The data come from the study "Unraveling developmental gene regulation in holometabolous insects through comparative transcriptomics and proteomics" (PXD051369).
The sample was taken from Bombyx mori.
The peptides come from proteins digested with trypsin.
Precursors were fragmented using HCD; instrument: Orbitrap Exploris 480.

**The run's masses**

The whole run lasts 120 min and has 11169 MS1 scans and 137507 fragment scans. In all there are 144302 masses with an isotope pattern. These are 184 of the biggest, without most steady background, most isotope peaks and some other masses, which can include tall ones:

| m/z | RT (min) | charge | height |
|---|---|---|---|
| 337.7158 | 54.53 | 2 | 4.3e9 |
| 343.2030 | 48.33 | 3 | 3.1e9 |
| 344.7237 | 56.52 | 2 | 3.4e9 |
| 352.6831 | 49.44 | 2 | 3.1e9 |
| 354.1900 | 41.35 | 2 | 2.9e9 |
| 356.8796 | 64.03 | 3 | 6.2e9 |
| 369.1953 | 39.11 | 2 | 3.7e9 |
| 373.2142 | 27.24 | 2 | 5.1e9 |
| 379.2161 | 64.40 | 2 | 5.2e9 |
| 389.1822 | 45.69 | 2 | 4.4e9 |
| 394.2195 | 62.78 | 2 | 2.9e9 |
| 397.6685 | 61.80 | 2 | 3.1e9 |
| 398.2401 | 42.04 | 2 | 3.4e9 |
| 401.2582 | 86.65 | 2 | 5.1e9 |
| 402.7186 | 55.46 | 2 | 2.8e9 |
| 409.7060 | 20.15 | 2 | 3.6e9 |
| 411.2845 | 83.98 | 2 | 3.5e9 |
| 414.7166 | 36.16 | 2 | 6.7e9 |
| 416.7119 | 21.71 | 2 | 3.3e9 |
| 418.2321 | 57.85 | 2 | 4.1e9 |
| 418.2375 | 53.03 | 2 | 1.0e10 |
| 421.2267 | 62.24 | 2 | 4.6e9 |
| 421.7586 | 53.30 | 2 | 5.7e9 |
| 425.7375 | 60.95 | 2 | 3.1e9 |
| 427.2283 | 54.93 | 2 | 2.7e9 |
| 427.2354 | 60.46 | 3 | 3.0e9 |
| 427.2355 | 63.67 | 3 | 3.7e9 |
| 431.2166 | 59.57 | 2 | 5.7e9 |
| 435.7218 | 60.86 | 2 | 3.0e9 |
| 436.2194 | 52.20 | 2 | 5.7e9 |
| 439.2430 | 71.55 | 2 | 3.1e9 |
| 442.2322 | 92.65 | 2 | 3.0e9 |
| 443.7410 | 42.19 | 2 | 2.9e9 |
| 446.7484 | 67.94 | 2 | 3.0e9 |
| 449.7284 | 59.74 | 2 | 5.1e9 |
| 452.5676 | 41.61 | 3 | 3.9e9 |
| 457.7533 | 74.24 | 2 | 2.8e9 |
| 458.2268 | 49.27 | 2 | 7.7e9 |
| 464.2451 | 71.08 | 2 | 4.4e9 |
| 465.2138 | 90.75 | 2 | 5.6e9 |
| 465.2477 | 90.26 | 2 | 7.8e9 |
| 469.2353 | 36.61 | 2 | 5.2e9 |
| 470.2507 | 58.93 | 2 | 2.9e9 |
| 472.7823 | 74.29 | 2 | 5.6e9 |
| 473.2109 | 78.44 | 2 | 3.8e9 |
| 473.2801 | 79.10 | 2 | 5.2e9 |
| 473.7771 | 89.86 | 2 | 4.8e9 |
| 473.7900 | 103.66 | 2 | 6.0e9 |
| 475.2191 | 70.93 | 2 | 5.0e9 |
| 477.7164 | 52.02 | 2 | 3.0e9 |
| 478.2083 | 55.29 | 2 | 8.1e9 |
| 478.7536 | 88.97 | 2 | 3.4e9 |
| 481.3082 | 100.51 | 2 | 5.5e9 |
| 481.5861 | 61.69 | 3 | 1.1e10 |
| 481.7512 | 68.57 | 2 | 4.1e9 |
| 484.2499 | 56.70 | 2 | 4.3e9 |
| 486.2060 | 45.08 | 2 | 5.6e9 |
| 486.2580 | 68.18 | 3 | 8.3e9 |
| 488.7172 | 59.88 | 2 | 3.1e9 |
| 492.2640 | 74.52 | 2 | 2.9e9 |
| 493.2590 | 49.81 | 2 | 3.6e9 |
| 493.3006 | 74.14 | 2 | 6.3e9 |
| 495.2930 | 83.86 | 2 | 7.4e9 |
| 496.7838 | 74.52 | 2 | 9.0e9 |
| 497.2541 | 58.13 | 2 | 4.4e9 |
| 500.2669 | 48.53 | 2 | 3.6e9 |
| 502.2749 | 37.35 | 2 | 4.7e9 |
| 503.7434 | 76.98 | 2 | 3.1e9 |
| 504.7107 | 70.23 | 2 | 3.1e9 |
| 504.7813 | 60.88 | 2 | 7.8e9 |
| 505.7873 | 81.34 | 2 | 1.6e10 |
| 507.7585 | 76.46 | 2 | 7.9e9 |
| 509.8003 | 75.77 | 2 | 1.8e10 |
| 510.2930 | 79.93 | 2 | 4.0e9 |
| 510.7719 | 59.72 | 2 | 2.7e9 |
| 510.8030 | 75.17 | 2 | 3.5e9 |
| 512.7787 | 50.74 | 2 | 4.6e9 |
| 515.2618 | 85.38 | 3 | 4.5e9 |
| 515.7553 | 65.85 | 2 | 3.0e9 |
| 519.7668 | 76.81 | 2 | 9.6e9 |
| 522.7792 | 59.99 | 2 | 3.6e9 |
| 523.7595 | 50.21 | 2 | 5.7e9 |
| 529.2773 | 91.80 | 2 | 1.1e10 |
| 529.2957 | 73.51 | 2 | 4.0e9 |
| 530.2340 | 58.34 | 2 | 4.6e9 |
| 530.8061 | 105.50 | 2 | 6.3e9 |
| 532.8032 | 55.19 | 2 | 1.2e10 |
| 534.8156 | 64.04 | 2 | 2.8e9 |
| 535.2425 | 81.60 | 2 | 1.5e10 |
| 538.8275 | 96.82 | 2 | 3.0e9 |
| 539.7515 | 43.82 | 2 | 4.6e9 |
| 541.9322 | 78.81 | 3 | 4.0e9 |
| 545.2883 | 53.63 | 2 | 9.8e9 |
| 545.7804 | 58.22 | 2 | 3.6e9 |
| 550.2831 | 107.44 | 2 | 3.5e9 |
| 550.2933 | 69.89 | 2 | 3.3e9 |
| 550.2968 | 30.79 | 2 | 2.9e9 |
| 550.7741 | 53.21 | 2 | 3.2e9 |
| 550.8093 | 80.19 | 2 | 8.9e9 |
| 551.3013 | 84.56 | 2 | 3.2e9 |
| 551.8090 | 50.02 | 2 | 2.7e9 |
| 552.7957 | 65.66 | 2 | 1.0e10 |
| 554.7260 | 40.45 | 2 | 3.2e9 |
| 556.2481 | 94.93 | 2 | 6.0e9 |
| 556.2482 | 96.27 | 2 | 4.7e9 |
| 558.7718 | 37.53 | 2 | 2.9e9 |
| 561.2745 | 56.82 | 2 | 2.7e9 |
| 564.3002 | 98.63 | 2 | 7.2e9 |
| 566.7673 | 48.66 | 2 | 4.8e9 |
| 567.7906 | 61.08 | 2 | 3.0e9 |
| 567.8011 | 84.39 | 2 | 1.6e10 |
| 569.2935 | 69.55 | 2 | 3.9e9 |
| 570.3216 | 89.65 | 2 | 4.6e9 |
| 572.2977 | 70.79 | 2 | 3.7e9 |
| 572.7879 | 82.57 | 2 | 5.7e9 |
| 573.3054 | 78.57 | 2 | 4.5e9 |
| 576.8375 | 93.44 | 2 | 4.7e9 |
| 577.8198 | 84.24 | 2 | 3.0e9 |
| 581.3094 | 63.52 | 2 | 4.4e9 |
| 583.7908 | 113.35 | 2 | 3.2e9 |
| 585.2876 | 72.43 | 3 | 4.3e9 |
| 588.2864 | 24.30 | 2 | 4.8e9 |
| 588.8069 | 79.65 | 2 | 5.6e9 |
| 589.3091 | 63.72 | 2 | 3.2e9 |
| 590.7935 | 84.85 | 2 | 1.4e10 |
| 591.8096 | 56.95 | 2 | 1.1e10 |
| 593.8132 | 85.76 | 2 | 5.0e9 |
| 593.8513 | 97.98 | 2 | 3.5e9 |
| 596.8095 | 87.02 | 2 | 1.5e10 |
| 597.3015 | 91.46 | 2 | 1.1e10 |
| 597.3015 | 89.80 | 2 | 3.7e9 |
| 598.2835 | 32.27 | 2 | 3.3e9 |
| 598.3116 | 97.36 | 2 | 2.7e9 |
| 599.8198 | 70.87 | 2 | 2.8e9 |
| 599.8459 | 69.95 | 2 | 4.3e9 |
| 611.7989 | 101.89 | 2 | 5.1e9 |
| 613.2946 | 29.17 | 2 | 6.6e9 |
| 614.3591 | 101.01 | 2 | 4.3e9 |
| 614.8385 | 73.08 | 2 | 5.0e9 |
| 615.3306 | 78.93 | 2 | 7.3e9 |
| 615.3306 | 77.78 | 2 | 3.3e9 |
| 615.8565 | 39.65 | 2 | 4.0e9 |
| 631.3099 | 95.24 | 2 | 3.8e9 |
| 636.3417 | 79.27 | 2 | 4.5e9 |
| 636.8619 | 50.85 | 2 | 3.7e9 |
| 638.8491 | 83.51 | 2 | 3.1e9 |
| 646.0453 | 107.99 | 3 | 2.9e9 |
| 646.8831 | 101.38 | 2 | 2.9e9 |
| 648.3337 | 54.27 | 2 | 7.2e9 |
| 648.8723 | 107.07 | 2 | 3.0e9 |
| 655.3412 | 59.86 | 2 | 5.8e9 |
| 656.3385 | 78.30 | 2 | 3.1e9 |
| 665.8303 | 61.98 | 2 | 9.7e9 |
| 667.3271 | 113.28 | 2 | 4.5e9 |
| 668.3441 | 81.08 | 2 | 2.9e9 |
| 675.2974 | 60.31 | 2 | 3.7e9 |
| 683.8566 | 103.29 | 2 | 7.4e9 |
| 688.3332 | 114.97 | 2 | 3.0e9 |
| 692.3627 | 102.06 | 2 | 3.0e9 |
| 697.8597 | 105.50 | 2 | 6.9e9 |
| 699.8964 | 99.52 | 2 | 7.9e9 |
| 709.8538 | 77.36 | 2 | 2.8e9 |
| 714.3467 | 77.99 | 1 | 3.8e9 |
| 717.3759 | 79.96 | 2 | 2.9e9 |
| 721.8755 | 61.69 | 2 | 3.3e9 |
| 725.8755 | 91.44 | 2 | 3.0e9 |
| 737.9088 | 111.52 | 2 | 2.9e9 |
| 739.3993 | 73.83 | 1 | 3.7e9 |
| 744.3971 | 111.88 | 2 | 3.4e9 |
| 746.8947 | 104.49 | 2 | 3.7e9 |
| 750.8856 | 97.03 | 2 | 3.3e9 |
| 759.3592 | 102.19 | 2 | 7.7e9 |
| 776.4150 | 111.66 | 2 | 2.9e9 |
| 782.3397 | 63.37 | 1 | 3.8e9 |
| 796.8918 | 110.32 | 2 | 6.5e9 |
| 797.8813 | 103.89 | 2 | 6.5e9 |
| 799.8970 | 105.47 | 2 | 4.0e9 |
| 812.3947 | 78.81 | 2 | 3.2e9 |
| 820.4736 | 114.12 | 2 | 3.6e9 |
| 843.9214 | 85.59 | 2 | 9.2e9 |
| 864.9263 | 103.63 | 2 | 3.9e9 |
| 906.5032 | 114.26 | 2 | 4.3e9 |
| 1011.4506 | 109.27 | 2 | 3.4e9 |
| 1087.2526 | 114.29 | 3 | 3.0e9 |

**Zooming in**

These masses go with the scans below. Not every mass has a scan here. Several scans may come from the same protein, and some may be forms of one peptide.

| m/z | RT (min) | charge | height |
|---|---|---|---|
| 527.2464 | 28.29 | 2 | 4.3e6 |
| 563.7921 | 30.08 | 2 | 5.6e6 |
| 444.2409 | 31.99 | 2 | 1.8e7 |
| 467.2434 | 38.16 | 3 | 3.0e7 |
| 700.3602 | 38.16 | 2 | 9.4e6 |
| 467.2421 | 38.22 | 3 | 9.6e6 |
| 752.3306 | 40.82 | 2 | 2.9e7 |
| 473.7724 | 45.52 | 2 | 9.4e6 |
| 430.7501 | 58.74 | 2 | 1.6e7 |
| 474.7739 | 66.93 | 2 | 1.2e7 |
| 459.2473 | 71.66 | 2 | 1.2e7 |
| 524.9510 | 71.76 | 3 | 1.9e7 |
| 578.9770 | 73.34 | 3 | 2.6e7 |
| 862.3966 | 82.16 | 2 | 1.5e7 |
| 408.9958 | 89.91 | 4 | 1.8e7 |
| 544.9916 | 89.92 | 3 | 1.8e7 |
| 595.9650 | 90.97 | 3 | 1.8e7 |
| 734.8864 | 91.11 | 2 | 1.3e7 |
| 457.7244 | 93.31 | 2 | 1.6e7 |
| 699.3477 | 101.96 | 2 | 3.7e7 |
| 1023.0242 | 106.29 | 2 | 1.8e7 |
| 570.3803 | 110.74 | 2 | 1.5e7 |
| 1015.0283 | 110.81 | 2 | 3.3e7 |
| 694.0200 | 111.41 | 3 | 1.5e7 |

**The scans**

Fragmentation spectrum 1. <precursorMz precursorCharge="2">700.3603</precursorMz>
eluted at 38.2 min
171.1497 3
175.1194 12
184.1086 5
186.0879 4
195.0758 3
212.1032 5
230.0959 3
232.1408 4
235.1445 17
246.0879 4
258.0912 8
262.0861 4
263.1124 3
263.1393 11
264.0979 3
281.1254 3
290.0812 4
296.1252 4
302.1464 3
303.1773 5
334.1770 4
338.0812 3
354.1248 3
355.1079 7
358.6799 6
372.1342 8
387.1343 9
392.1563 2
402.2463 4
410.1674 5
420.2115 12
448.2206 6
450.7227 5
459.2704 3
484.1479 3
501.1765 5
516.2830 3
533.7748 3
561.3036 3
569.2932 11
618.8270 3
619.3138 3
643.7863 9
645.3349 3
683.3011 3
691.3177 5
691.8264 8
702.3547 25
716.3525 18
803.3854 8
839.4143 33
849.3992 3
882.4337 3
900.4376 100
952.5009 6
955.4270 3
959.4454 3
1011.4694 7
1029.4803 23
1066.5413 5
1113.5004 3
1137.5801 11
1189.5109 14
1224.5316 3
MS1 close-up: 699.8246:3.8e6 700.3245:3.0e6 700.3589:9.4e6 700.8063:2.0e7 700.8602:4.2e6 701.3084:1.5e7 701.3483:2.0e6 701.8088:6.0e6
Annotated peaks: [(175.1194, "y1"), (232.1408, "y2"), (402.2463, "y4"), (645.3349, "y6"), (702.3547, "y7"), (839.4143, "y8"), (420.2115, "y8++"), (952.5009, "y9"), (1066.5413, "y10"), (533.7748, "y10++"), (1137.5801, "y11"), (569.2932, "y11++"), (618.8270, "y12++"), (263.1393, "b2"), (334.1770, "b3"), (448.2206, "b4"), (561.3036, "b5"), (235.1445, "a2")]
Top hit: YVANIHGNEAVGR (secure)
Further peaks fit a co-eluting peptide: NPC[Carbamidomethyl]EPSPC[Carbamidomethyl]GVGAR, 2+, precursor 700.81. Ions: b2 212.1032, y3 303.1773, b3 372.1342, y5 459.2704, b4 501.1765, y7 716.3525, y8 803.3854, y9 900.4376, y10 1029.4803, y11 1189.5109

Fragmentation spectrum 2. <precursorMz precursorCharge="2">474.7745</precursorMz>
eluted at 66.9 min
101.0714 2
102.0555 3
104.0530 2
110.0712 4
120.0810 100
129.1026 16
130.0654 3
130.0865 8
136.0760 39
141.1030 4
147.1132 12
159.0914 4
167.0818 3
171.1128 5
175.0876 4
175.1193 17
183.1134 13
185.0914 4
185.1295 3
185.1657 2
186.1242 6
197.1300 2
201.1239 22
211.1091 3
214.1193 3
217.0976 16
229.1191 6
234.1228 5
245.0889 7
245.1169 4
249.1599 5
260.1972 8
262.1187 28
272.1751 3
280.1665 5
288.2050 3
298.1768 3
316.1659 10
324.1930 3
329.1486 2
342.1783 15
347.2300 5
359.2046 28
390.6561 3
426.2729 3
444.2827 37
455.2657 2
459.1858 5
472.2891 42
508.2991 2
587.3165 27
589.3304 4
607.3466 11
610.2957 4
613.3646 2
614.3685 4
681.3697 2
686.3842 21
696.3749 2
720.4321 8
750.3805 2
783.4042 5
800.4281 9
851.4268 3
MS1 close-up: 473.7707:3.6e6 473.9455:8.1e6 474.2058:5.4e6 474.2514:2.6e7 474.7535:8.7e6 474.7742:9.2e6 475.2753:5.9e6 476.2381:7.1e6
Annotated peaks: [(147.1132, "y1"), (260.1972, "y2"), (347.2300, "y3"), (444.2827, "y4"), (607.3466, "y5"), (720.4321, "y6"), (229.1191, "b2"), (129.1026, "y1-H2O"), (130.0865, "y1-NH3"), (426.2729, "y4-H2O"), (589.3304, "y5-H2O"), (211.1091, "b2-H2O"), (324.1930, "b3-H2O"), (102.0555, "a1"), (201.1239, "a2"), (280.1665, "PSL-H2O internal"), (298.1768, "PSL internal"), (136.0760, "imm Y")]
Top hit: EVLYPSLK (secure)

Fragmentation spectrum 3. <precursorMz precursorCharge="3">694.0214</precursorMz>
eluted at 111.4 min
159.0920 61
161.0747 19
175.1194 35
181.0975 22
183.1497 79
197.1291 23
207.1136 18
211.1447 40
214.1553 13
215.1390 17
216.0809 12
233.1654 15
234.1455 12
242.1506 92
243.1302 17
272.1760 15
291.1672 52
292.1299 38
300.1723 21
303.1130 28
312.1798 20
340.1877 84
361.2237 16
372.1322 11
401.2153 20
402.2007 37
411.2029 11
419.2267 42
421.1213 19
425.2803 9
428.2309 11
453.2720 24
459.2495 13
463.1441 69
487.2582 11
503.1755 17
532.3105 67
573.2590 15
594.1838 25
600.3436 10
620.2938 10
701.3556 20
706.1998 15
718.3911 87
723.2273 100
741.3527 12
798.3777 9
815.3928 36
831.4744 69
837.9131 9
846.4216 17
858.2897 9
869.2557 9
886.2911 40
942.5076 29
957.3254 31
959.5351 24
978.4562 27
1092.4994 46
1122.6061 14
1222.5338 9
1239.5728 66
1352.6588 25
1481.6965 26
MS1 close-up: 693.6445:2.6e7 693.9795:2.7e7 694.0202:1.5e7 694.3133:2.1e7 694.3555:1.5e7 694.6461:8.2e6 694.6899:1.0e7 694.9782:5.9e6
Annotated peaks: [(175.1194, "y1"), (312.1798, "y2"), (459.2495, "y3"), (701.3556, "y5"), (815.3928, "y6"), (978.4562, "y7"), (1092.4994, "y8"), (1239.5728, "y9"), (620.2938, "y9++"), (1352.6588, "y10"), (1481.6965, "y11"), (741.3527, "y11++"), (846.4216, "y13++"), (242.1506, "b3"), (798.3777, "y6-NH3"), (1222.5338, "y9-NH3"), (837.9131, "y13-NH3++"), (214.1553, "a3"), (340.1877, "PIE internal"), (453.2720, "PIEI internal"), (487.2582, "FPIE internal"), (600.3436, "PIEIF internal")]
Top hit: AGLFPIEIFNYNQNFHR (secure)

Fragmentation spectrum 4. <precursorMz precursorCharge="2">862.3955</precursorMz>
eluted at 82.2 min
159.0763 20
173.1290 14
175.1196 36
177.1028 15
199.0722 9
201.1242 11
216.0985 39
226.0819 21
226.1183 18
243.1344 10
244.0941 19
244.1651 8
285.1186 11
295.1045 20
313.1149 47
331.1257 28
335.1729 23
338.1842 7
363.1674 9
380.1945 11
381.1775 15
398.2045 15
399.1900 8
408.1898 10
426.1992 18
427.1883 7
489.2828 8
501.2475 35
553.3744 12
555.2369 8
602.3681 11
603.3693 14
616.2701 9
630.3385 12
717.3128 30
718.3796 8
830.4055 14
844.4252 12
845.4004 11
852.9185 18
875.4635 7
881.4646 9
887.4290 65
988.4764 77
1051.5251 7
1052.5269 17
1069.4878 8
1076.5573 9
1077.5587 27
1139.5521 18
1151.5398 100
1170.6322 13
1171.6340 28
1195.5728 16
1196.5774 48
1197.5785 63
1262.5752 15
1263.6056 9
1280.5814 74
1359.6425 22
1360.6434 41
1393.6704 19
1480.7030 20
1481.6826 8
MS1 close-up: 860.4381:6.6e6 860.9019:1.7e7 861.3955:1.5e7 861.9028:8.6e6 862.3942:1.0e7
Annotated peaks: [(175.1196, "y1"), (338.1842, "y2"), (501.2475, "y3"), (616.2701, "y4"), (830.4055, "y6"), (887.4290, "y7"), (988.4764, "y8"), (1151.5398, "y9"), (1280.5814, "y10"), (1393.6704, "y11"), (1480.7030, "y12"), (244.0941, "b2"), (331.1257, "b3"), (1262.5752, "y10-H2O"), (226.0819, "b2-H2O"), (313.1149, "b3-H2O"), (426.1992, "b4-H2O"), (427.1883, "b4-NH3"), (555.2369, "b5-H2O"), (216.0985, "a2"), (159.0763, "TG internal"), (173.1290, "SL-CO internal"), (201.1242, "SL internal"), (243.1344, "LE internal")]
Top hit: ENSLEYTGITDYYR (secure)

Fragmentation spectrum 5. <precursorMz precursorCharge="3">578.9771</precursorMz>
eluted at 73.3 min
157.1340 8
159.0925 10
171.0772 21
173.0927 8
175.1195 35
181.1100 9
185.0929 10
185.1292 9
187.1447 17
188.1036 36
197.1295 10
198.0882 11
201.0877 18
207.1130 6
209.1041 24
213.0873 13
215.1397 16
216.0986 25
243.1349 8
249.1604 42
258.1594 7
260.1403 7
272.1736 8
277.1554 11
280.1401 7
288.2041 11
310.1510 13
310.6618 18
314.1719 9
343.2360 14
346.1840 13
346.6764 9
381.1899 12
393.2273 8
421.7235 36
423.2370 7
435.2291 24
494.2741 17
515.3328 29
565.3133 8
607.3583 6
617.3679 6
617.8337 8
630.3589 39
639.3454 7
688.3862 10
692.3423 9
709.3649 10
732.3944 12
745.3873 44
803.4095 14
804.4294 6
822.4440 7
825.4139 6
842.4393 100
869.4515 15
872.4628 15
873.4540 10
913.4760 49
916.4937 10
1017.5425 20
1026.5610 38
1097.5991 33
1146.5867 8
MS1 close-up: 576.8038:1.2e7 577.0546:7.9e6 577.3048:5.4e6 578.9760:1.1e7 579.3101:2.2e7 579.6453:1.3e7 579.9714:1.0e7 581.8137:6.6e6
Annotated peaks: [(175.1195, "y1"), (288.2041, "y2"), (515.3328, "y4"), (630.3589, "y5"), (745.3873, "y6"), (842.4393, "y7"), (421.7235, "y7++"), (913.4760, "y8"), (1026.5610, "y9"), (1097.5991, "y10"), (617.8337, "y11++"), (216.0986, "b2"), (709.3649, "b7"), (822.4440, "b8"), (825.4139, "y7-NH3"), (198.0882, "b2-H2O"), (310.6618, "b6-H2O++"), (692.3423, "b7-NH3"), (346.1840, "b7-H2O++"), (346.6764, "b7-NH3++"), (188.1036, "a2"), (157.1340, "AL-CO internal"), (173.0927, "TA internal"), (181.1100, "AH-CO internal"), (185.0929, "PD-CO internal"), (185.1292, "AL internal"), (187.1447, "TL-CO internal"), (197.1295, "TL-H2O internal"), (209.1041, "AH internal"), (213.0873, "PD internal"), (215.1397, "TL internal"), (280.1401, "AHA internal"), (310.1510, "TAH internal"), (381.1899, "TAHA internal"), (393.2273, "AHAL internal"), (423.2370, "LTAH internal")]
Top hit: NTLTAHALAPDDNILR (secure)
Further peaks fit a co-eluting peptide: YLAELETLDC[Carbamidomethyl]GKPVK, 3+, precursor 579.31. Ions: b2 277.1554, y3 343.2360, y6 688.3862, y7 803.4095, y8 916.4937, y9 1017.5425, y10 1146.5867

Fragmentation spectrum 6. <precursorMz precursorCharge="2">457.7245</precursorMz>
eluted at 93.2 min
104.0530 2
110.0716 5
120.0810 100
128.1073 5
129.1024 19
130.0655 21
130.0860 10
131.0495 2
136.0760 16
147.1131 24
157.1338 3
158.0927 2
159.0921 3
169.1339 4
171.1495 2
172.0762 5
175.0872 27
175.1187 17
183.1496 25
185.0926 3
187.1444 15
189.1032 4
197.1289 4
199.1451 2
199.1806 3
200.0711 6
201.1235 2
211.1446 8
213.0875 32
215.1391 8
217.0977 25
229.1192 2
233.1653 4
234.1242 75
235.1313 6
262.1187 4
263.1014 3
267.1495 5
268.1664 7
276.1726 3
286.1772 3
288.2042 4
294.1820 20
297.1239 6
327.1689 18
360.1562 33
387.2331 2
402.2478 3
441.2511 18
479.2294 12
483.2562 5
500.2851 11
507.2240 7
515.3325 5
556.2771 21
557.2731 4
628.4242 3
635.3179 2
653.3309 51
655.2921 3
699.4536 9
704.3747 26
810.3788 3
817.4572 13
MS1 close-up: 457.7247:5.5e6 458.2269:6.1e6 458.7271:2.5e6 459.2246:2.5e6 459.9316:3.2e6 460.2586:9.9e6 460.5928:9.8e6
Annotated peaks: [(147.1131, "y1"), (294.1820, "y2"), (441.2511, "y3"), (556.2771, "y4"), (653.3309, "y5"), (327.1689, "y5++"), (262.1187, "b2"), (129.1024, "y1-H2O"), (130.0860, "y1-NH3"), (276.1726, "y2-H2O"), (635.3179, "y5-H2O"), (234.1242, "a2"), (185.0926, "PD-CO internal"), (213.0875, "PD internal"), (263.1014, "DF internal"), (360.1562, "FPD internal"), (507.2240, "FPDF internal"), (120.0810, "imm F")]
Top hit: NFPDFFK (probable)

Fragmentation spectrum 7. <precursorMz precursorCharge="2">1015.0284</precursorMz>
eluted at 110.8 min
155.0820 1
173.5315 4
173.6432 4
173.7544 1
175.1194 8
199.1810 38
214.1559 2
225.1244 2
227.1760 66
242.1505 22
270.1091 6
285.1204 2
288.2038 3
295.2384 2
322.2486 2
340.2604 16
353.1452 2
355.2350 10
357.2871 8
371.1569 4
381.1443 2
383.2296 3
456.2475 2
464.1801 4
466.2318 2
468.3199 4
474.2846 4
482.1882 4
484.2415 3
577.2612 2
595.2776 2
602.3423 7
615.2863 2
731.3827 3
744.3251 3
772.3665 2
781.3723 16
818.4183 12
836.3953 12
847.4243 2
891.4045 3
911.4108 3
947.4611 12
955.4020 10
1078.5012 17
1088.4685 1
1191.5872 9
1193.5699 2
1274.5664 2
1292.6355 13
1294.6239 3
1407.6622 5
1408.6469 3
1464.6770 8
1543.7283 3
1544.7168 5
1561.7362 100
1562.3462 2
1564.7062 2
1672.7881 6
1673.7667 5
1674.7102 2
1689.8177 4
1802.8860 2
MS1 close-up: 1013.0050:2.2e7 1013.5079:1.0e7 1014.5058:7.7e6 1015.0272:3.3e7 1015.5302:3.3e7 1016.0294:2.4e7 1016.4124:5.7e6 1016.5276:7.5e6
Annotated peaks: [(175.1194, "y1"), (288.2038, "y2"), (474.2846, "y3"), (602.3423, "y4"), (731.3827, "y5"), (818.4183, "y6"), (947.4611, "y7"), (1078.5012, "y8"), (1191.5872, "y9"), (1292.6355, "y10"), (1407.6622, "y11"), (1464.6770, "y12"), (1561.7362, "y13"), (781.3723, "y13++"), (1802.8860, "y15"), (227.1760, "b2"), (340.2604, "b3"), (468.3199, "b4"), (1543.7283, "y13-H2O"), (1544.7168, "y13-NH3"), (772.3665, "y13-H2O++"), (836.3953, "y14-H2O++"), (322.2486, "b3-H2O"), (199.1810, "a2"), (155.0820, "PG internal"), (214.1559, "LQ-CO internal"), (242.1505, "LQ internal"), (270.1091, "PGD internal"), (355.2350, "LLQ internal"), (371.1569, "PGDT internal"), (484.2415, "PGDTL internal"), (615.2863, "PGDTLM internal")]
Top hit: LLLQPGDTLMESEQWIR (secure)

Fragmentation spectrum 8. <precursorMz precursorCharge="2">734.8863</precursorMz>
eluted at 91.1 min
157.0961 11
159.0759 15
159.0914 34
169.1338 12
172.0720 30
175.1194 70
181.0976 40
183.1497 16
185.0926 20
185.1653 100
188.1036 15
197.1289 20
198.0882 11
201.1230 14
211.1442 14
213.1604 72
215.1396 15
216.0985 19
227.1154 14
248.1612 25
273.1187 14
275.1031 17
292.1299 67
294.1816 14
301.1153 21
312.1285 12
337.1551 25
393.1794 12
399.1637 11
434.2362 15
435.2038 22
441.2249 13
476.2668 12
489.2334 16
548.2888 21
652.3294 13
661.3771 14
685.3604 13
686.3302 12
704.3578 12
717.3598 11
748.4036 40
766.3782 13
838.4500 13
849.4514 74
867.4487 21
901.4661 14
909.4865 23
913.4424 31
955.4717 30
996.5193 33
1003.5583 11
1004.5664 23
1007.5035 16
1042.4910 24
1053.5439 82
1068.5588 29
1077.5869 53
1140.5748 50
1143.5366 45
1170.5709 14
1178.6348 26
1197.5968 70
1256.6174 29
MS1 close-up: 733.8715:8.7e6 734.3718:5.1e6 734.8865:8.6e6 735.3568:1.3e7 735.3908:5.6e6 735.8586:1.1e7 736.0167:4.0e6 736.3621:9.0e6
Annotated peaks: [(294.1816, "y2"), (652.3294, "y5"), (766.3782, "y6"), (913.4424, "y7"), (1042.4910, "y8"), (1143.5366, "y9"), (1256.6174, "y10"), (213.1604, "b2"), (901.4661, "b8-NH3"), (185.1653, "a2")]
Top hit: LVITEFNTQEFK (secure)

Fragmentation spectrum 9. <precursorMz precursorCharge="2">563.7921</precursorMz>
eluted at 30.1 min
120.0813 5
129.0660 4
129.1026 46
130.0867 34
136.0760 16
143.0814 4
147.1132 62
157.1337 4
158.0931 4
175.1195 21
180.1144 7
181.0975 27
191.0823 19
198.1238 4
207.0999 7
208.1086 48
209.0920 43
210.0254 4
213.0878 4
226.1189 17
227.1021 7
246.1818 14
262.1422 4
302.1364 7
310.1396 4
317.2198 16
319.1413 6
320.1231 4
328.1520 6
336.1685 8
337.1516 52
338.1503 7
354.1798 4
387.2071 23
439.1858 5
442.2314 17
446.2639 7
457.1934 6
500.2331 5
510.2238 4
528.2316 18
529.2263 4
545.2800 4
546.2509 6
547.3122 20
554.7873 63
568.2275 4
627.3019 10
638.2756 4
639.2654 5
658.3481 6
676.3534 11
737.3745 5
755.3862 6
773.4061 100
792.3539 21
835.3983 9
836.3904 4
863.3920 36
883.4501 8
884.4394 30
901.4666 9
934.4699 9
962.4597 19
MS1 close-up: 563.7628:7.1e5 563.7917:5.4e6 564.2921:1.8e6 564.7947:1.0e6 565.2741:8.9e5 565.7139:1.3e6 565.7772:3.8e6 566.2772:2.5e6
Annotated peaks: [(147.1132, "y1"), (246.1818, "y2"), (317.2198, "y3"), (446.2639, "y4"), (547.3122, "y5"), (676.3534, "y6"), (773.4061, "y7"), (387.2071, "y7++"), (901.4666, "y8"), (226.1189, "b2"), (354.1798, "b3"), (129.1026, "y1-H2O"), (130.0867, "y1-NH3"), (658.3481, "y6-H2O"), (883.4501, "y8-H2O"), (884.4394, "y8-NH3"), (442.2314, "y8-H2O++"), (208.1086, "b2-H2O"), (209.0920, "b2-NH3"), (336.1685, "b3-H2O"), (337.1516, "b3-NH3"), (792.3539, "b7-H2O"), (863.3920, "b8-H2O"), (962.4597, "b9-H2O"), (198.1238, "a2"), (554.7873, "p-H2O++"), (227.1021, "PE internal"), (302.1364, "TEA internal"), (310.1396, "PET-H2O internal"), (328.1520, "PET internal"), (457.1934, "PETE internal"), (528.2316, "PETEA internal"), (627.3019, "PETEAV internal")]
Top hit: QPQPETEAVK (secure)

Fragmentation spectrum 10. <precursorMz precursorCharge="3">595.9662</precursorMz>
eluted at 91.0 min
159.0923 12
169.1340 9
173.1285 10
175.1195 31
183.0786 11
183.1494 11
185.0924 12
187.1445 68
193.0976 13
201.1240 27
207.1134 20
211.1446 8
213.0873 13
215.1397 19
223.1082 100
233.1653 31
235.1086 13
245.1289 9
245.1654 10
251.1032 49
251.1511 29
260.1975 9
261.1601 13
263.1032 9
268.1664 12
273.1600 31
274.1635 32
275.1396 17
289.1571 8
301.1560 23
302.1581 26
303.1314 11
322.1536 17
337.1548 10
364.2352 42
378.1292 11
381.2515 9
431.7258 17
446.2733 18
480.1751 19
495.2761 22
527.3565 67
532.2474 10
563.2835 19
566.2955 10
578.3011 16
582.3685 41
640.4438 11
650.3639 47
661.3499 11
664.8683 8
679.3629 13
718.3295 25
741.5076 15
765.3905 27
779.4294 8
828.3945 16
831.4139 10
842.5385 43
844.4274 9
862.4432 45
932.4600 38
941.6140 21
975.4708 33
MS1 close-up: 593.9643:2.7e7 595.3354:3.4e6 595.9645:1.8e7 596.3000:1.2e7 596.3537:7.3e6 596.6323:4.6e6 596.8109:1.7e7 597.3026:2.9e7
Annotated peaks: [(175.1195, "y1"), (446.2733, "y4"), (650.3639, "y6"), (765.3905, "y7"), (862.4432, "y8"), (431.7258, "y8++"), (251.1511, "b2"), (364.2352, "b3"), (495.2761, "b4"), (679.3629, "b6"), (844.4274, "y8-H2O"), (828.3945, "y15-NH3++"), (661.3499, "b6-H2O")]
Top hit: IHLMPSMNPDGFAISR (secure)
Further peaks fit a co-eluting peptide: FITLWENNR, 2+, precursor 596.81. Ions: b2 261.1601, y4 532.2474, y5 718.3295, y6 831.4139, y7 932.4600

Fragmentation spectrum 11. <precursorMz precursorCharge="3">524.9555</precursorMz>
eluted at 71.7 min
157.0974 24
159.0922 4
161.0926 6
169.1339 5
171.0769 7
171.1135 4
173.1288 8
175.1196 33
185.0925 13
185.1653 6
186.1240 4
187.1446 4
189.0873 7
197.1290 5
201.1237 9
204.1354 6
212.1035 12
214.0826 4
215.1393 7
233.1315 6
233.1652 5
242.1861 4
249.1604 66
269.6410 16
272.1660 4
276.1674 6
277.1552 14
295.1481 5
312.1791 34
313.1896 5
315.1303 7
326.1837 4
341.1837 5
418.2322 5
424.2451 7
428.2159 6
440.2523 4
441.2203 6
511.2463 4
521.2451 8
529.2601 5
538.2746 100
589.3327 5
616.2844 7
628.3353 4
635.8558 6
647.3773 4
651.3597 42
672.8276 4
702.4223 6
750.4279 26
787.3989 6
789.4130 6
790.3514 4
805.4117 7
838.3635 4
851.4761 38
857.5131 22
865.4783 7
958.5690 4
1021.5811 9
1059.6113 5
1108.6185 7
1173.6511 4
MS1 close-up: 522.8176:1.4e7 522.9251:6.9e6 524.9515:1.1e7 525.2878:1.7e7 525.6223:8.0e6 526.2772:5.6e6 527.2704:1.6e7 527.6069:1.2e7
Annotated peaks: [(175.1196, "y1"), (312.1791, "y2"), (441.2203, "y3"), (538.2746, "y4"), (269.6410, "y4++"), (651.3597, "y5"), (326.1837, "y5++"), (750.4279, "y6"), (851.4761, "y7"), (1021.5811, "y9"), (1108.6185, "y10"), (277.1552, "b2"), (521.2451, "y4-NH3"), (805.4117, "b8-H2O"), (249.1604, "a2"), (161.0926, "TS-CO internal"), (171.0769, "TS-H2O internal"), (171.1135, "GL internal"), (173.1288, "TV-CO internal"), (187.1446, "LT-CO internal"), (189.0873, "TS internal"), (197.1290, "LT-H2O internal"), (201.1237, "TV internal"), (215.1393, "LT internal")]
Top hit: YLTSSGLTVLPEHR (probable)

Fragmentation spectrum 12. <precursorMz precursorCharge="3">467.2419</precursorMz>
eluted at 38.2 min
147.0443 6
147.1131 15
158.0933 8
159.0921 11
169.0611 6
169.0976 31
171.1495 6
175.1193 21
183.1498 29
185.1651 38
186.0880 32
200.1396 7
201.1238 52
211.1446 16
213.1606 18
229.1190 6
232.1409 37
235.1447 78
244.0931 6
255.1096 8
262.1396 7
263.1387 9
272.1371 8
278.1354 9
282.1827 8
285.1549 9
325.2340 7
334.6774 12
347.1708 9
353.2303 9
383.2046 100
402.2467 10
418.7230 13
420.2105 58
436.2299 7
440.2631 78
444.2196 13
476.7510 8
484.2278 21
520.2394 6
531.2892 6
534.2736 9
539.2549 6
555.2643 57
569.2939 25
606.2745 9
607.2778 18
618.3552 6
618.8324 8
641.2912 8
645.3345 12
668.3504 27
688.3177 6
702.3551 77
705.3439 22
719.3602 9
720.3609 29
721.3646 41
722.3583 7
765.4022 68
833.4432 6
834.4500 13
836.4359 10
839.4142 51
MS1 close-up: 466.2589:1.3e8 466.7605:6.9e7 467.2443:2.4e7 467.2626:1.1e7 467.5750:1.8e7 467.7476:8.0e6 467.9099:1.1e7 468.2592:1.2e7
Same neutral mass as scan 1, in a different charge state and at about the same time. The peaks in common include scan 1's y2, y4, y6, y7, y8, y8++, y11++ and y12++.
Annotated peaks: [(175.1193, "y1"), (232.1409, "y2"), (402.2467, "y4"), (531.2892, "y5"), (645.3345, "y6"), (702.3551, "y7"), (839.4142, "y8"), (420.2105, "y8++"), (476.7510, "y9++"), (569.2939, "y11++"), (618.8324, "y12++"), (263.1387, "b2"), (158.0933, "y1-NH3"), (235.1447, "a2"), (285.1549, "VAN internal"), (436.2299, "ANIH internal")]
Top hit: YVANIHGNEAVGR (secure)

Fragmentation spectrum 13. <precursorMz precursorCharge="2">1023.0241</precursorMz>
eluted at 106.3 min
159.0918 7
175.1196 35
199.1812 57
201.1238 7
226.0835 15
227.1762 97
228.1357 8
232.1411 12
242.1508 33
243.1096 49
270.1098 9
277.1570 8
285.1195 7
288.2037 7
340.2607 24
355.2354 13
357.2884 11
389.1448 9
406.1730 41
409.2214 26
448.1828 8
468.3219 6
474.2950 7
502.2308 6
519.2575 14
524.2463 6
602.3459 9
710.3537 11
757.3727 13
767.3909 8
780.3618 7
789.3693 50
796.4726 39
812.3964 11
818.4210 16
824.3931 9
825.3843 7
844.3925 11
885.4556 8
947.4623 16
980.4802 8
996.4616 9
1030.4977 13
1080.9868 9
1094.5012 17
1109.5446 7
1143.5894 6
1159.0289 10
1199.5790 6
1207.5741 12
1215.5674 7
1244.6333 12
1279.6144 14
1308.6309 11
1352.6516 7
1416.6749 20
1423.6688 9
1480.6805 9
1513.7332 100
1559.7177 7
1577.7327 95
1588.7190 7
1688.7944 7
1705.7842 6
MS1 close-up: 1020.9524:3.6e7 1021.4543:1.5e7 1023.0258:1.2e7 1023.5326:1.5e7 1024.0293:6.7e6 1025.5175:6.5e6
Relative to scan 7, this peptide measures about 15.99 Da heavier. Shared peaks include scan 7's b2, b3, b4, y1, y2, y4, y6 and y7. Moved by the same mass: that scan's y8 to 1094.5012, y9 to 1207.5741, y10 to 1308.6309, y11 to 1423.6688, y12 to 1480.6805.
Annotated peaks: [(175.1196, "y1"), (288.2037, "y2"), (602.3459, "y4"), (818.4210, "y6"), (947.4623, "y7"), (1094.5012, "y8"), (1207.5741, "y9"), (1308.6309, "y10"), (1423.6688, "y11"), (1480.6805, "y12"), (1577.7327, "y13"), (789.3693, "y13++"), (1705.7842, "y14"), (227.1762, "b2"), (340.2607, "b3"), (468.3219, "b4"), (1030.4977, "y8-CH4SO"), (1143.5894, "y9-CH4SO"), (1244.6333, "y10-CH4SO"), (1416.6749, "y12-CH4SO"), (1513.7332, "y13-CH4SO"), (1559.7177, "y13-H2O"), (757.3727, "y13-CH4SO++"), (780.3618, "y13-H2O++"), (844.3925, "y14-H2O++"), (199.1812, "a2"), (242.1508, "LQ internal"), (270.1098, "PGD internal"), (355.2354, "LLQ internal"), (159.0918, "imm W")]
Top hit: LLLQPGDTLM[Oxidation]ESEQWIR (secure)

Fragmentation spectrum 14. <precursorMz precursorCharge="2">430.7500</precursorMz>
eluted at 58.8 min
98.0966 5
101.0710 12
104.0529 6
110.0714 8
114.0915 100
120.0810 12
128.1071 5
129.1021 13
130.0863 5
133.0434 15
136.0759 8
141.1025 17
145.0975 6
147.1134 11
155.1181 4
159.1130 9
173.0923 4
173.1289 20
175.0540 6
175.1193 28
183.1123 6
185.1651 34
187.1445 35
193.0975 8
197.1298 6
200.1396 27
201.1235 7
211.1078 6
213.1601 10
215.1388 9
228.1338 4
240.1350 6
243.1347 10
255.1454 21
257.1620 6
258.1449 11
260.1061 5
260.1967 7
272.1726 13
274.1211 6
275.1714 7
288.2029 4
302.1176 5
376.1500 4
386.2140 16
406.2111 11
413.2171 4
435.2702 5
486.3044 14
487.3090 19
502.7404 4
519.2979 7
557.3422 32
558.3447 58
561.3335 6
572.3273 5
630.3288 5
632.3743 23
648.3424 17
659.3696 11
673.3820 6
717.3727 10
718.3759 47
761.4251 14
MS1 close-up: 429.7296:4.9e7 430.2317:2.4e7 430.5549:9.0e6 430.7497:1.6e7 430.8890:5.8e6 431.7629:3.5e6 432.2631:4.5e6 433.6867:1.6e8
Annotated peaks: [(147.1134, "y1"), (275.1714, "y2"), (406.2111, "y3"), (519.2979, "y4"), (648.3424, "y5"), (761.4251, "y6"), (213.1601, "b2"), (129.1021, "y1-H2O"), (130.0863, "y1-NH3"), (257.1620, "y2-H2O"), (258.1449, "y2-NH3"), (630.3288, "y5-H2O"), (185.1651, "a2"), (101.0710, "imm Q"), (104.0529, "imm M")]
Top hit: VLELMQK (probable)

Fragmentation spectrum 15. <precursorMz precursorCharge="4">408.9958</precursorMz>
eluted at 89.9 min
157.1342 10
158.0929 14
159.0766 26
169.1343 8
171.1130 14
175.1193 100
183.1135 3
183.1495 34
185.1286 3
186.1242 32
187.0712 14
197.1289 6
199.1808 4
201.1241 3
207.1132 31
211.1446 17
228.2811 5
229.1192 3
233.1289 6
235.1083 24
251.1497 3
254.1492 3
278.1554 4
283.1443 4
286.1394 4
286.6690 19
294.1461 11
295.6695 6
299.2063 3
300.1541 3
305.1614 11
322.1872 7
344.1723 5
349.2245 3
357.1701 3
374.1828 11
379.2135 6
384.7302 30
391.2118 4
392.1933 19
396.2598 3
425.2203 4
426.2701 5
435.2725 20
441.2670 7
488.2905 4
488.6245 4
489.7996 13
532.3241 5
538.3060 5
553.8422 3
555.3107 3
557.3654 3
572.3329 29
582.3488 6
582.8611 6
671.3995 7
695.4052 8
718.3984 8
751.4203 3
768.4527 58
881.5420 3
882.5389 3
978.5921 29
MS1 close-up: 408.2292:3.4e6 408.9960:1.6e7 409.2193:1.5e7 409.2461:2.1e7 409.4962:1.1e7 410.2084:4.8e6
Annotated peaks: [(175.1193, "y1"), (322.1872, "y2"), (435.2725, "y3"), (572.3329, "y4"), (286.6690, "y4++"), (671.3995, "y5"), (768.4527, "y6"), (384.7302, "y6++"), (881.5420, "y7"), (441.2670, "y7++"), (978.5921, "y8"), (489.7996, "y8++"), (553.8422, "y9++"), (582.3488, "y10++"), (426.2701, "y11+++"), (488.2905, "y13+++"), (171.1130, "b2"), (286.1394, "b3"), (158.0929, "y1-NH3"), (305.1614, "y2-NH3"), (555.3107, "y4-NH3"), (278.1554, "y4-NH3++"), (751.4203, "y6-NH3"), (157.1342, "AI-CO internal"), (159.0766, "DA-CO internal"), (169.1343, "PV-CO internal"), (183.1495, "PL-CO internal"), (185.1286, "AI internal"), (186.1242, "GK internal"), (187.0712, "DA internal"), (197.1289, "PV internal"), (201.1241, "LD-CO internal"), (211.1446, "PL internal"), (229.1192, "LD internal"), (251.1497, "HL internal"), (299.2063, "IGK internal"), (300.1541, "LDA internal"), (396.2598, "IGKP internal"), (488.6245, "y13+++ iso1"), (882.5389, "y7 iso1")]
Top hit: GLDAIGKPLPVHLFR (secure)

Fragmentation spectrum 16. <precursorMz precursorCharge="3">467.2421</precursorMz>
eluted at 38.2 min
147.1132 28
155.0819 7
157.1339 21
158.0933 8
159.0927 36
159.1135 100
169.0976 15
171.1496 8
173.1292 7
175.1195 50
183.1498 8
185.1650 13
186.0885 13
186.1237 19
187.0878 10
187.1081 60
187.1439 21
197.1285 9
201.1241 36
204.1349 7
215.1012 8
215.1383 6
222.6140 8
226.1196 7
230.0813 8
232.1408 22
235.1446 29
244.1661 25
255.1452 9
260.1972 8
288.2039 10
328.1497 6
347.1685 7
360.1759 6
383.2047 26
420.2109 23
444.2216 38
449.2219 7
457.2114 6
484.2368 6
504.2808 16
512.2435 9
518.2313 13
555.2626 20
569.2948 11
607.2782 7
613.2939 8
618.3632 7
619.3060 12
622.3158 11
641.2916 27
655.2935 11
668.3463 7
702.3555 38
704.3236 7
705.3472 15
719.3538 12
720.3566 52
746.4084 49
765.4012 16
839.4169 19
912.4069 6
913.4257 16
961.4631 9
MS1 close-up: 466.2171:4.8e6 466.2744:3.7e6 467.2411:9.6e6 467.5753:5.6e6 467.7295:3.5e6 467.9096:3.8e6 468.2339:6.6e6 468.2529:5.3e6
Same precursor as scan 12 and at about the same time. Recurring here: that scan's y1, y2, y7, y8, y8++ and y11++.
Annotated peaks: [(175.1195, "y1"), (232.1408, "y2"), (702.3555, "y7"), (839.4169, "y8"), (420.2109, "y8++"), (569.2948, "y11++"), (158.0933, "y1-NH3"), (235.1446, "a2")]
Top hit: YVANIHGNEAVGR (probable)

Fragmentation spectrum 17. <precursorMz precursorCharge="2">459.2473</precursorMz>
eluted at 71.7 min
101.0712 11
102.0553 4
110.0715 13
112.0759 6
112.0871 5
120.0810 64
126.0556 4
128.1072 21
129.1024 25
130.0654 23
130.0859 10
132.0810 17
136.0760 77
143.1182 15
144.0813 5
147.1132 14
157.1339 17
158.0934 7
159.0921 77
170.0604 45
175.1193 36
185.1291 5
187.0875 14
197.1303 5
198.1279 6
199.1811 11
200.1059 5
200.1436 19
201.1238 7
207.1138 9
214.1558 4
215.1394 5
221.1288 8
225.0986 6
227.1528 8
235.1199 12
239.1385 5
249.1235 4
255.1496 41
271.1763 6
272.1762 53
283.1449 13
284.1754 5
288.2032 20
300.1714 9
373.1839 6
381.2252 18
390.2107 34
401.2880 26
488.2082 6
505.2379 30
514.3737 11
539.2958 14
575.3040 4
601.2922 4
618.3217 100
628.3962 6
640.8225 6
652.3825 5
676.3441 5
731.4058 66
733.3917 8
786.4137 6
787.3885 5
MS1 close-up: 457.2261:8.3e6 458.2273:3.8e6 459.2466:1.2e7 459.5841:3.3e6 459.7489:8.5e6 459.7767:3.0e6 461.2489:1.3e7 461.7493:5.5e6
Annotated peaks: [(175.1193, "y1"), (390.2107, "y3"), (505.2379, "y4"), (618.3217, "y5"), (731.4058, "y6"), (300.1714, "b2"), (158.0934, "y1-NH3"), (373.1839, "y3-NH3"), (488.2082, "y4-NH3"), (601.2922, "y5-NH3"), (272.1762, "a2"), (112.0871, "imm R-NH3"), (159.0921, "imm W")]
Top hit: WLLDNTR (secure)

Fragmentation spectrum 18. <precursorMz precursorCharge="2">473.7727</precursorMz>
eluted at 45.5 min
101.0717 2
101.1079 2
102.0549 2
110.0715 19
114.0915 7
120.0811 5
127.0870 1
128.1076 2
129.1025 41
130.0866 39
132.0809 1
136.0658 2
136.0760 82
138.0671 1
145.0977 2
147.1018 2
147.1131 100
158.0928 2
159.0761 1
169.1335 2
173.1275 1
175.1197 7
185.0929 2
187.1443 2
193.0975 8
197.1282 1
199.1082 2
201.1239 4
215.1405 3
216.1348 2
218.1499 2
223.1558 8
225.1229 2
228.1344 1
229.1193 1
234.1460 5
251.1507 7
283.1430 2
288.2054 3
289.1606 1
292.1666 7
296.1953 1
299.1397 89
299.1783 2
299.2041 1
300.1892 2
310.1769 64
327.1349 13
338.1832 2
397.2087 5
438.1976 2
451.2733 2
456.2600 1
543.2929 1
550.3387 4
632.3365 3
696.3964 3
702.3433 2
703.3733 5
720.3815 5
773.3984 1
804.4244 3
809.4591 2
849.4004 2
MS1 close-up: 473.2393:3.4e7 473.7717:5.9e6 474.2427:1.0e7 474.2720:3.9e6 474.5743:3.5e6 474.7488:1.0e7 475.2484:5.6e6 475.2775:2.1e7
Annotated peaks: [(147.1131, "y1"), (234.1460, "y2"), (397.2087, "y3"), (696.3964, "y6"), (251.1507, "b2"), (338.1832, "b3"), (451.2733, "b4"), (550.3387, "b5"), (129.1025, "y1-H2O"), (130.0866, "y1-NH3"), (216.1348, "y2-H2O"), (223.1558, "a2"), (173.1275, "LS-CO internal"), (201.1239, "LS internal"), (101.1079, "imm K"), (110.0715, "imm H"), (136.0760, "imm Y")]
Top hit: HLSLVYSK (secure)

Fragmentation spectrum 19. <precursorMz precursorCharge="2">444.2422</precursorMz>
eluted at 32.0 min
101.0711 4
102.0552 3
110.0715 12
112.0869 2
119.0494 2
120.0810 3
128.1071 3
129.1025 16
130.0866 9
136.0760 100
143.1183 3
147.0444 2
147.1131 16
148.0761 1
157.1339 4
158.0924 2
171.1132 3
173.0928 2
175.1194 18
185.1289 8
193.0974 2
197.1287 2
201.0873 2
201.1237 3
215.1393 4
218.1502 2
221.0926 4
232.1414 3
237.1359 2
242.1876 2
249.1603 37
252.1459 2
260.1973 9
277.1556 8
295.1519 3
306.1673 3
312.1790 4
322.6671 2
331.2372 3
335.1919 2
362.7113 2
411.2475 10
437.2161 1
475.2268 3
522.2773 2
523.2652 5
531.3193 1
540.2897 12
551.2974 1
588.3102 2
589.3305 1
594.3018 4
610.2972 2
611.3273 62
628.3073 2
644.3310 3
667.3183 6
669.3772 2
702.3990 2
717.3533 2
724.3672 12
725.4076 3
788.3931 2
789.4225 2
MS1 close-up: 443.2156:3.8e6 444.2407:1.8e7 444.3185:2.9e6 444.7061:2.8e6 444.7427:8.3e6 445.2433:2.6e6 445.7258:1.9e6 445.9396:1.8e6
Annotated peaks: [(175.1194, "y1"), (312.1790, "y2"), (411.2475, "y3"), (540.2897, "y4"), (611.3273, "y5"), (306.1673, "y5++"), (362.7113, "y6++"), (277.1556, "b2"), (158.0924, "y1-NH3"), (295.1519, "y2-NH3"), (522.2773, "y4-H2O"), (523.2652, "y4-NH3"), (594.3018, "y5-NH3"), (249.1603, "a2"), (157.1339, "LA-CO internal"), (173.0928, "AE-CO internal"), (185.1289, "LA internal"), (201.0873, "AE internal"), (237.1359, "VH internal"), (437.2161, "AEVH internal"), (102.0552, "imm E"), (110.0715, "imm H"), (112.0869, "imm R-NH3"), (136.0760, "imm Y")]
Top hit: YLAEVHR (probable)

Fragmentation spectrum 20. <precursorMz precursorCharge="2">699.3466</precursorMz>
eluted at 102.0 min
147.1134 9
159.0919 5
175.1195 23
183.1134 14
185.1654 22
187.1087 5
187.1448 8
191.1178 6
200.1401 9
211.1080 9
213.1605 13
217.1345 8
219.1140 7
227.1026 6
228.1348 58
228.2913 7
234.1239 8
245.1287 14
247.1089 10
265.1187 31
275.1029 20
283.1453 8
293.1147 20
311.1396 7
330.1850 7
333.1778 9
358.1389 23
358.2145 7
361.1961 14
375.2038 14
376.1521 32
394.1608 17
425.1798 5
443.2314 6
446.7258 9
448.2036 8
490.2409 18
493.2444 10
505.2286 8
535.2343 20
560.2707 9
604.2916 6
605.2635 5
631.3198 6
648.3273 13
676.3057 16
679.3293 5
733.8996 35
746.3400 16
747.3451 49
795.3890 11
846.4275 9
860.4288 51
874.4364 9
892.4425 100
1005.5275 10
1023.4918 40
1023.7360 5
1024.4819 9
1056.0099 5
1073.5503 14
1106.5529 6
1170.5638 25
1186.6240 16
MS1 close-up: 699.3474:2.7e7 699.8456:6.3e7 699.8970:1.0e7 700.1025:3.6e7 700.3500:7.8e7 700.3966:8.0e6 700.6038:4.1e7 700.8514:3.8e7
Annotated peaks: [(175.1195, "y1"), (361.1961, "y2"), (490.2409, "y3"), (605.2635, "y4"), (676.3057, "y5"), (747.3451, "y6"), (860.4288, "y7"), (1023.4918, "y8"), (1170.5638, "y9"), (228.1348, "b2"), (375.2038, "b3"), (211.1080, "b2-NH3"), (200.1401, "a2"), (425.1798, "NFY internal"), (159.0919, "imm W")]
Top hit: LNFYLAADEWR (secure)
Further peaks fit a co-eluting peptide: EYTIPFLSDADK, 2+, precursor 699.85. Ions: y1 147.1134, b2 293.1147, y3 333.1778, b3 394.1608, y4 448.2036, y5 535.2343, y7 795.3890, y8 892.4425, y9 1005.5275

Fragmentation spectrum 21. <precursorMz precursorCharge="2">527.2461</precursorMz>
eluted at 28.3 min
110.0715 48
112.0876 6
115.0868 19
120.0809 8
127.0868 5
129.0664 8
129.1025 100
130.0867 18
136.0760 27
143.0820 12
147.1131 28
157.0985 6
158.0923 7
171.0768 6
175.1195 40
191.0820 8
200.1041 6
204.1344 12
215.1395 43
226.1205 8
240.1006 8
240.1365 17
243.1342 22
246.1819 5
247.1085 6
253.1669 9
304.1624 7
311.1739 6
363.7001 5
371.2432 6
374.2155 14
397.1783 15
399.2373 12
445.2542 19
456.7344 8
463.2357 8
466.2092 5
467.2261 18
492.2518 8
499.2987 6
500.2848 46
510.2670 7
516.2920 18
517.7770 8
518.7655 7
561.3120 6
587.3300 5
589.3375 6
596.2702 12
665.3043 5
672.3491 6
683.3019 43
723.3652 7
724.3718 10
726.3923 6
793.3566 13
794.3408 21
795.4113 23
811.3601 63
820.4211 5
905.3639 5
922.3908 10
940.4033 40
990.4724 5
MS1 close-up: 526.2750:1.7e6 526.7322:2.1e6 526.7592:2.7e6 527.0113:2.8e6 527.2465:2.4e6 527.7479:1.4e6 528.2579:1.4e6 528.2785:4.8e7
Annotated peaks: [(175.1195, "y1"), (304.1624, "y2"), (467.2261, "y3"), (596.2702, "y4"), (683.3019, "y5"), (811.3601, "y6"), (940.4033, "y7"), (243.1342, "b2"), (158.0923, "y1-NH3"), (793.3566, "y6-H2O"), (794.3408, "y6-NH3"), (397.1783, "y6-H2O++"), (922.3908, "y7-H2O"), (215.1395, "a2"), (112.0876, "imm R-NH3"), (136.0760, "imm Y")]
Top hit: IEQSEYER (secure)

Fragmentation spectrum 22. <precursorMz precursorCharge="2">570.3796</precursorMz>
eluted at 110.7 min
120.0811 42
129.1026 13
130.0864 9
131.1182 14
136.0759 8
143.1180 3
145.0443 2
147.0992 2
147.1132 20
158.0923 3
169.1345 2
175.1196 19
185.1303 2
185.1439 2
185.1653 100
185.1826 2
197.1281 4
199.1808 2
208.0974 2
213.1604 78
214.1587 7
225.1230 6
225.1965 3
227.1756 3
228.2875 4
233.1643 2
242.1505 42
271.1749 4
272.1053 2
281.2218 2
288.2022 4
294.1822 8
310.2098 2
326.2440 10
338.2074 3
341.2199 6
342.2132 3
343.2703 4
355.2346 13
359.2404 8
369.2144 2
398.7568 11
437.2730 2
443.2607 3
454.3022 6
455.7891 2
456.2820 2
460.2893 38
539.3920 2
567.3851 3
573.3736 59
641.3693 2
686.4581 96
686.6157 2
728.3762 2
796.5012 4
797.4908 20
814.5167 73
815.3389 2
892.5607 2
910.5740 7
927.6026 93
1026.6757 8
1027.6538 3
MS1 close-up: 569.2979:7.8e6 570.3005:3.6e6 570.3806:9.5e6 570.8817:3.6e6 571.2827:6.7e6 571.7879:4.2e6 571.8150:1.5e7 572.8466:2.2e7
Annotated peaks: [(175.1196, "y1"), (288.2022, "y2"), (359.2404, "y3"), (460.2893, "y4"), (573.3736, "y5"), (686.4581, "y6"), (814.5167, "y7"), (927.6026, "y8"), (1026.6757, "y9"), (213.1604, "b2"), (326.2440, "b3"), (454.3022, "b4"), (567.3851, "b5"), (158.0923, "y1-NH3"), (271.1749, "y2-NH3"), (342.2132, "y3-NH3"), (443.2607, "y4-NH3"), (796.5012, "y7-H2O"), (797.4908, "y7-NH3"), (398.7568, "y7-H2O++"), (910.5740, "y8-NH3"), (455.7891, "y8-NH3++"), (437.2730, "b4-NH3"), (185.1653, "a2"), (539.3920, "a5"), (185.1303, "AL internal"), (199.1808, "LI-CO internal"), (227.1756, "LI internal"), (242.1505, "LQ internal"), (341.2199, "VLQ internal"), (355.2346, "LQL internal"), (456.2820, "QLIT internal")]
Top hit: LVLQLITALR (secure)

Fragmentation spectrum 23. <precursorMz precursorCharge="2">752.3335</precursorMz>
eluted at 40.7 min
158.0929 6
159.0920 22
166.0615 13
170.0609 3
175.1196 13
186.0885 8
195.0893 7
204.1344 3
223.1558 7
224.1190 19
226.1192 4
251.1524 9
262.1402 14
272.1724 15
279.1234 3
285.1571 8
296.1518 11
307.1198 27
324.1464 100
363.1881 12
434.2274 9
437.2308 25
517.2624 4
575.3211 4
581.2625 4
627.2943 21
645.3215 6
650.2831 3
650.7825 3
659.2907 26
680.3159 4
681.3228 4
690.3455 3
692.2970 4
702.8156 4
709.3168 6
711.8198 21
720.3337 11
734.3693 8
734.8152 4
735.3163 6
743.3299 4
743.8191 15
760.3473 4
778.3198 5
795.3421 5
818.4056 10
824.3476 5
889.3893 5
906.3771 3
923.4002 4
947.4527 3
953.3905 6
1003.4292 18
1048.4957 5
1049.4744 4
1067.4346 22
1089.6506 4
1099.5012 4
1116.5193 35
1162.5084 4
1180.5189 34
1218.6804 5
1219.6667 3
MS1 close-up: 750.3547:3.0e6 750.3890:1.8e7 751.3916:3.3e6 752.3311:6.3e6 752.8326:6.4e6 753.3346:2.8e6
Annotated peaks: [(262.1402, "y2"), (363.1881, "y3"), (434.2274, "y4"), (581.2625, "y5"), (709.3168, "y6"), (824.3476, "y7"), (953.3905, "y8"), (1067.4346, "y9"), (1180.5189, "y10"), (659.2907, "y11++"), (324.1464, "b2"), (437.2308, "b3"), (680.3159, "b5"), (795.3421, "b6"), (923.4002, "b7"), (517.2624, "y5-CH4SO"), (645.3215, "y6-CH4SO"), (692.2970, "y6-NH3"), (760.3473, "y7-CH4SO"), (889.3893, "y8-CH4SO"), (1003.4292, "y9-CH4SO"), (1116.5193, "y10-CH4SO"), (1162.5084, "y10-H2O"), (627.2943, "y11-CH4SO++"), (650.2831, "y11-H2O++"), (650.7825, "y11-NH3++"), (778.3198, "b6-NH3"), (906.3771, "b7-NH3"), (296.1518, "a2"), (720.3337, "p-CH4SO++"), (743.3299, "p-H2O++"), (743.8191, "p-NH3++"), (223.1558, "HL-CO internal"), (251.1524, "HL internal"), (159.0920, "imm W")]
Top hit: WHLNEDQM[Oxidation]ATDK (favoured)

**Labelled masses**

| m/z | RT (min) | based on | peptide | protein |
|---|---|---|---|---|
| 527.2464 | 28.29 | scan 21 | IEQSEYER | Peroxin-19 (A0A8R2AHG6) |
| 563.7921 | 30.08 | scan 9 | QPQPETEAVK | Peptidase M14 domain-containing protein (A0A8R2LVP7) |
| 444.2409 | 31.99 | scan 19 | YLAEVHR | Peptidase M14 domain-containing protein (A0A8R2LVP7) |
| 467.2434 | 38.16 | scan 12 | YVANIHGNEAVGR | Peptidase M14 domain-containing protein (A0A8R2LVP7) |
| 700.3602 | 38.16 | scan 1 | YVANIHGNEAVGR | Peptidase M14 domain-containing protein (A0A8R2LVP7) |
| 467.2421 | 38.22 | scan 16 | YVANIHGNEAVGR | Peptidase M14 domain-containing protein (A0A8R2LVP7) |
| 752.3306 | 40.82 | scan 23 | WHLNEDQM[Oxidation]ATDK (uncertain) | - |
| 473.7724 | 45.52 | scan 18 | HLSLVYSK | Peptidase M14 domain-containing protein (A0A8R2LVP7) |
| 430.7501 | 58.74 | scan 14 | VLELMQK | Peroxin-19 (A0A8R2AHG6) |
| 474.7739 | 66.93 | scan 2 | EVLYPSLK | Peroxin-19 (A0A8R2AHG6) |
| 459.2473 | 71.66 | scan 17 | WLLDNTR | Peptidase M14 domain-containing protein (A0A8R2LVP7) |
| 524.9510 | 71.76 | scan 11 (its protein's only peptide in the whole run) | YLTSSGLTVLPEHR | N-acetyltransferase domain-containing protein (A0A8R2HT13) (rests on one peptide) |
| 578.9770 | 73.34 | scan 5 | NTLTAHALAPDDNILR | Angiotensin-converting enzyme (A0A8R2LUS0) |
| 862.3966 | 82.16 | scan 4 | ENSLEYTGITDYYR | Angiotensin-converting enzyme (A0A8R2LUS0) |
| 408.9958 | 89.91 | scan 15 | GLDAIGKPLPVHLFR | Angiotensin-converting enzyme (A0A8R2LUS0) |
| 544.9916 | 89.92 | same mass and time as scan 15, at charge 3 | GLDAIGKPLPVHLFR | Angiotensin-converting enzyme (A0A8R2LUS0) |
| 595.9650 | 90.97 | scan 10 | IHLMPSMNPDGFAISR | Peptidase M14 domain-containing protein (A0A8R2LVP7) |
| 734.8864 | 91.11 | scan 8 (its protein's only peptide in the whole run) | LVITEFNTQEFK | Archease (Q1HPX5) (rests on one peptide) |
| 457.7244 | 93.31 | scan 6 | NFPDFFK | Peptidase M14 domain-containing protein (A0A8R2LVP7) |
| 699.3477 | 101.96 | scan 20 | LNFYLAADEWR | Angiotensin-converting enzyme (A0A8R2LUS0) |
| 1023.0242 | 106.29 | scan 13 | LLLQPGDTLM[Oxidation]ESEQWIR | Angiotensin-converting enzyme (A0A8R2LUS0) |
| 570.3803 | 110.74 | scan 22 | LVLQLITALR | Angiotensin-converting enzyme (A0A8R2LUS0) |
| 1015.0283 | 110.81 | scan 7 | LLLQPGDTLMESEQWIR | Angiotensin-converting enzyme (A0A8R2LUS0) |
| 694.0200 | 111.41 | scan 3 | AGLFPIEIFNYNQNFHR | Angiotensin-converting enzyme (A0A8R2LUS0) |

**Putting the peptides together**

- Scans 1, 6, 9, 10, 12, 16, 17, 18 and 19: 7 peptides of Peptidase M14 domain-containing protein (A0A8R2LVP7). These scans cover residues 110-122, 144-166, 187-193, 198-207, 268-275 and 352-358 of its 481 residues.
- Scans 2, 14 and 21: 3 peptides of Peroxin-19 (101743537, A0A8R2AHG6). These scans cover residues 185-192, 209-216 and 250-256 of its 291 residues.
- Scans 3, 4, 5, 7, 13, 15, 20 and 22: 7 peptides of Angiotensin-converting enzyme (A0A8R2LUS0). These scans cover residues 88-103, 108-124, 246-260, 411-437, 442-452 and 561-574 of its 718 residues.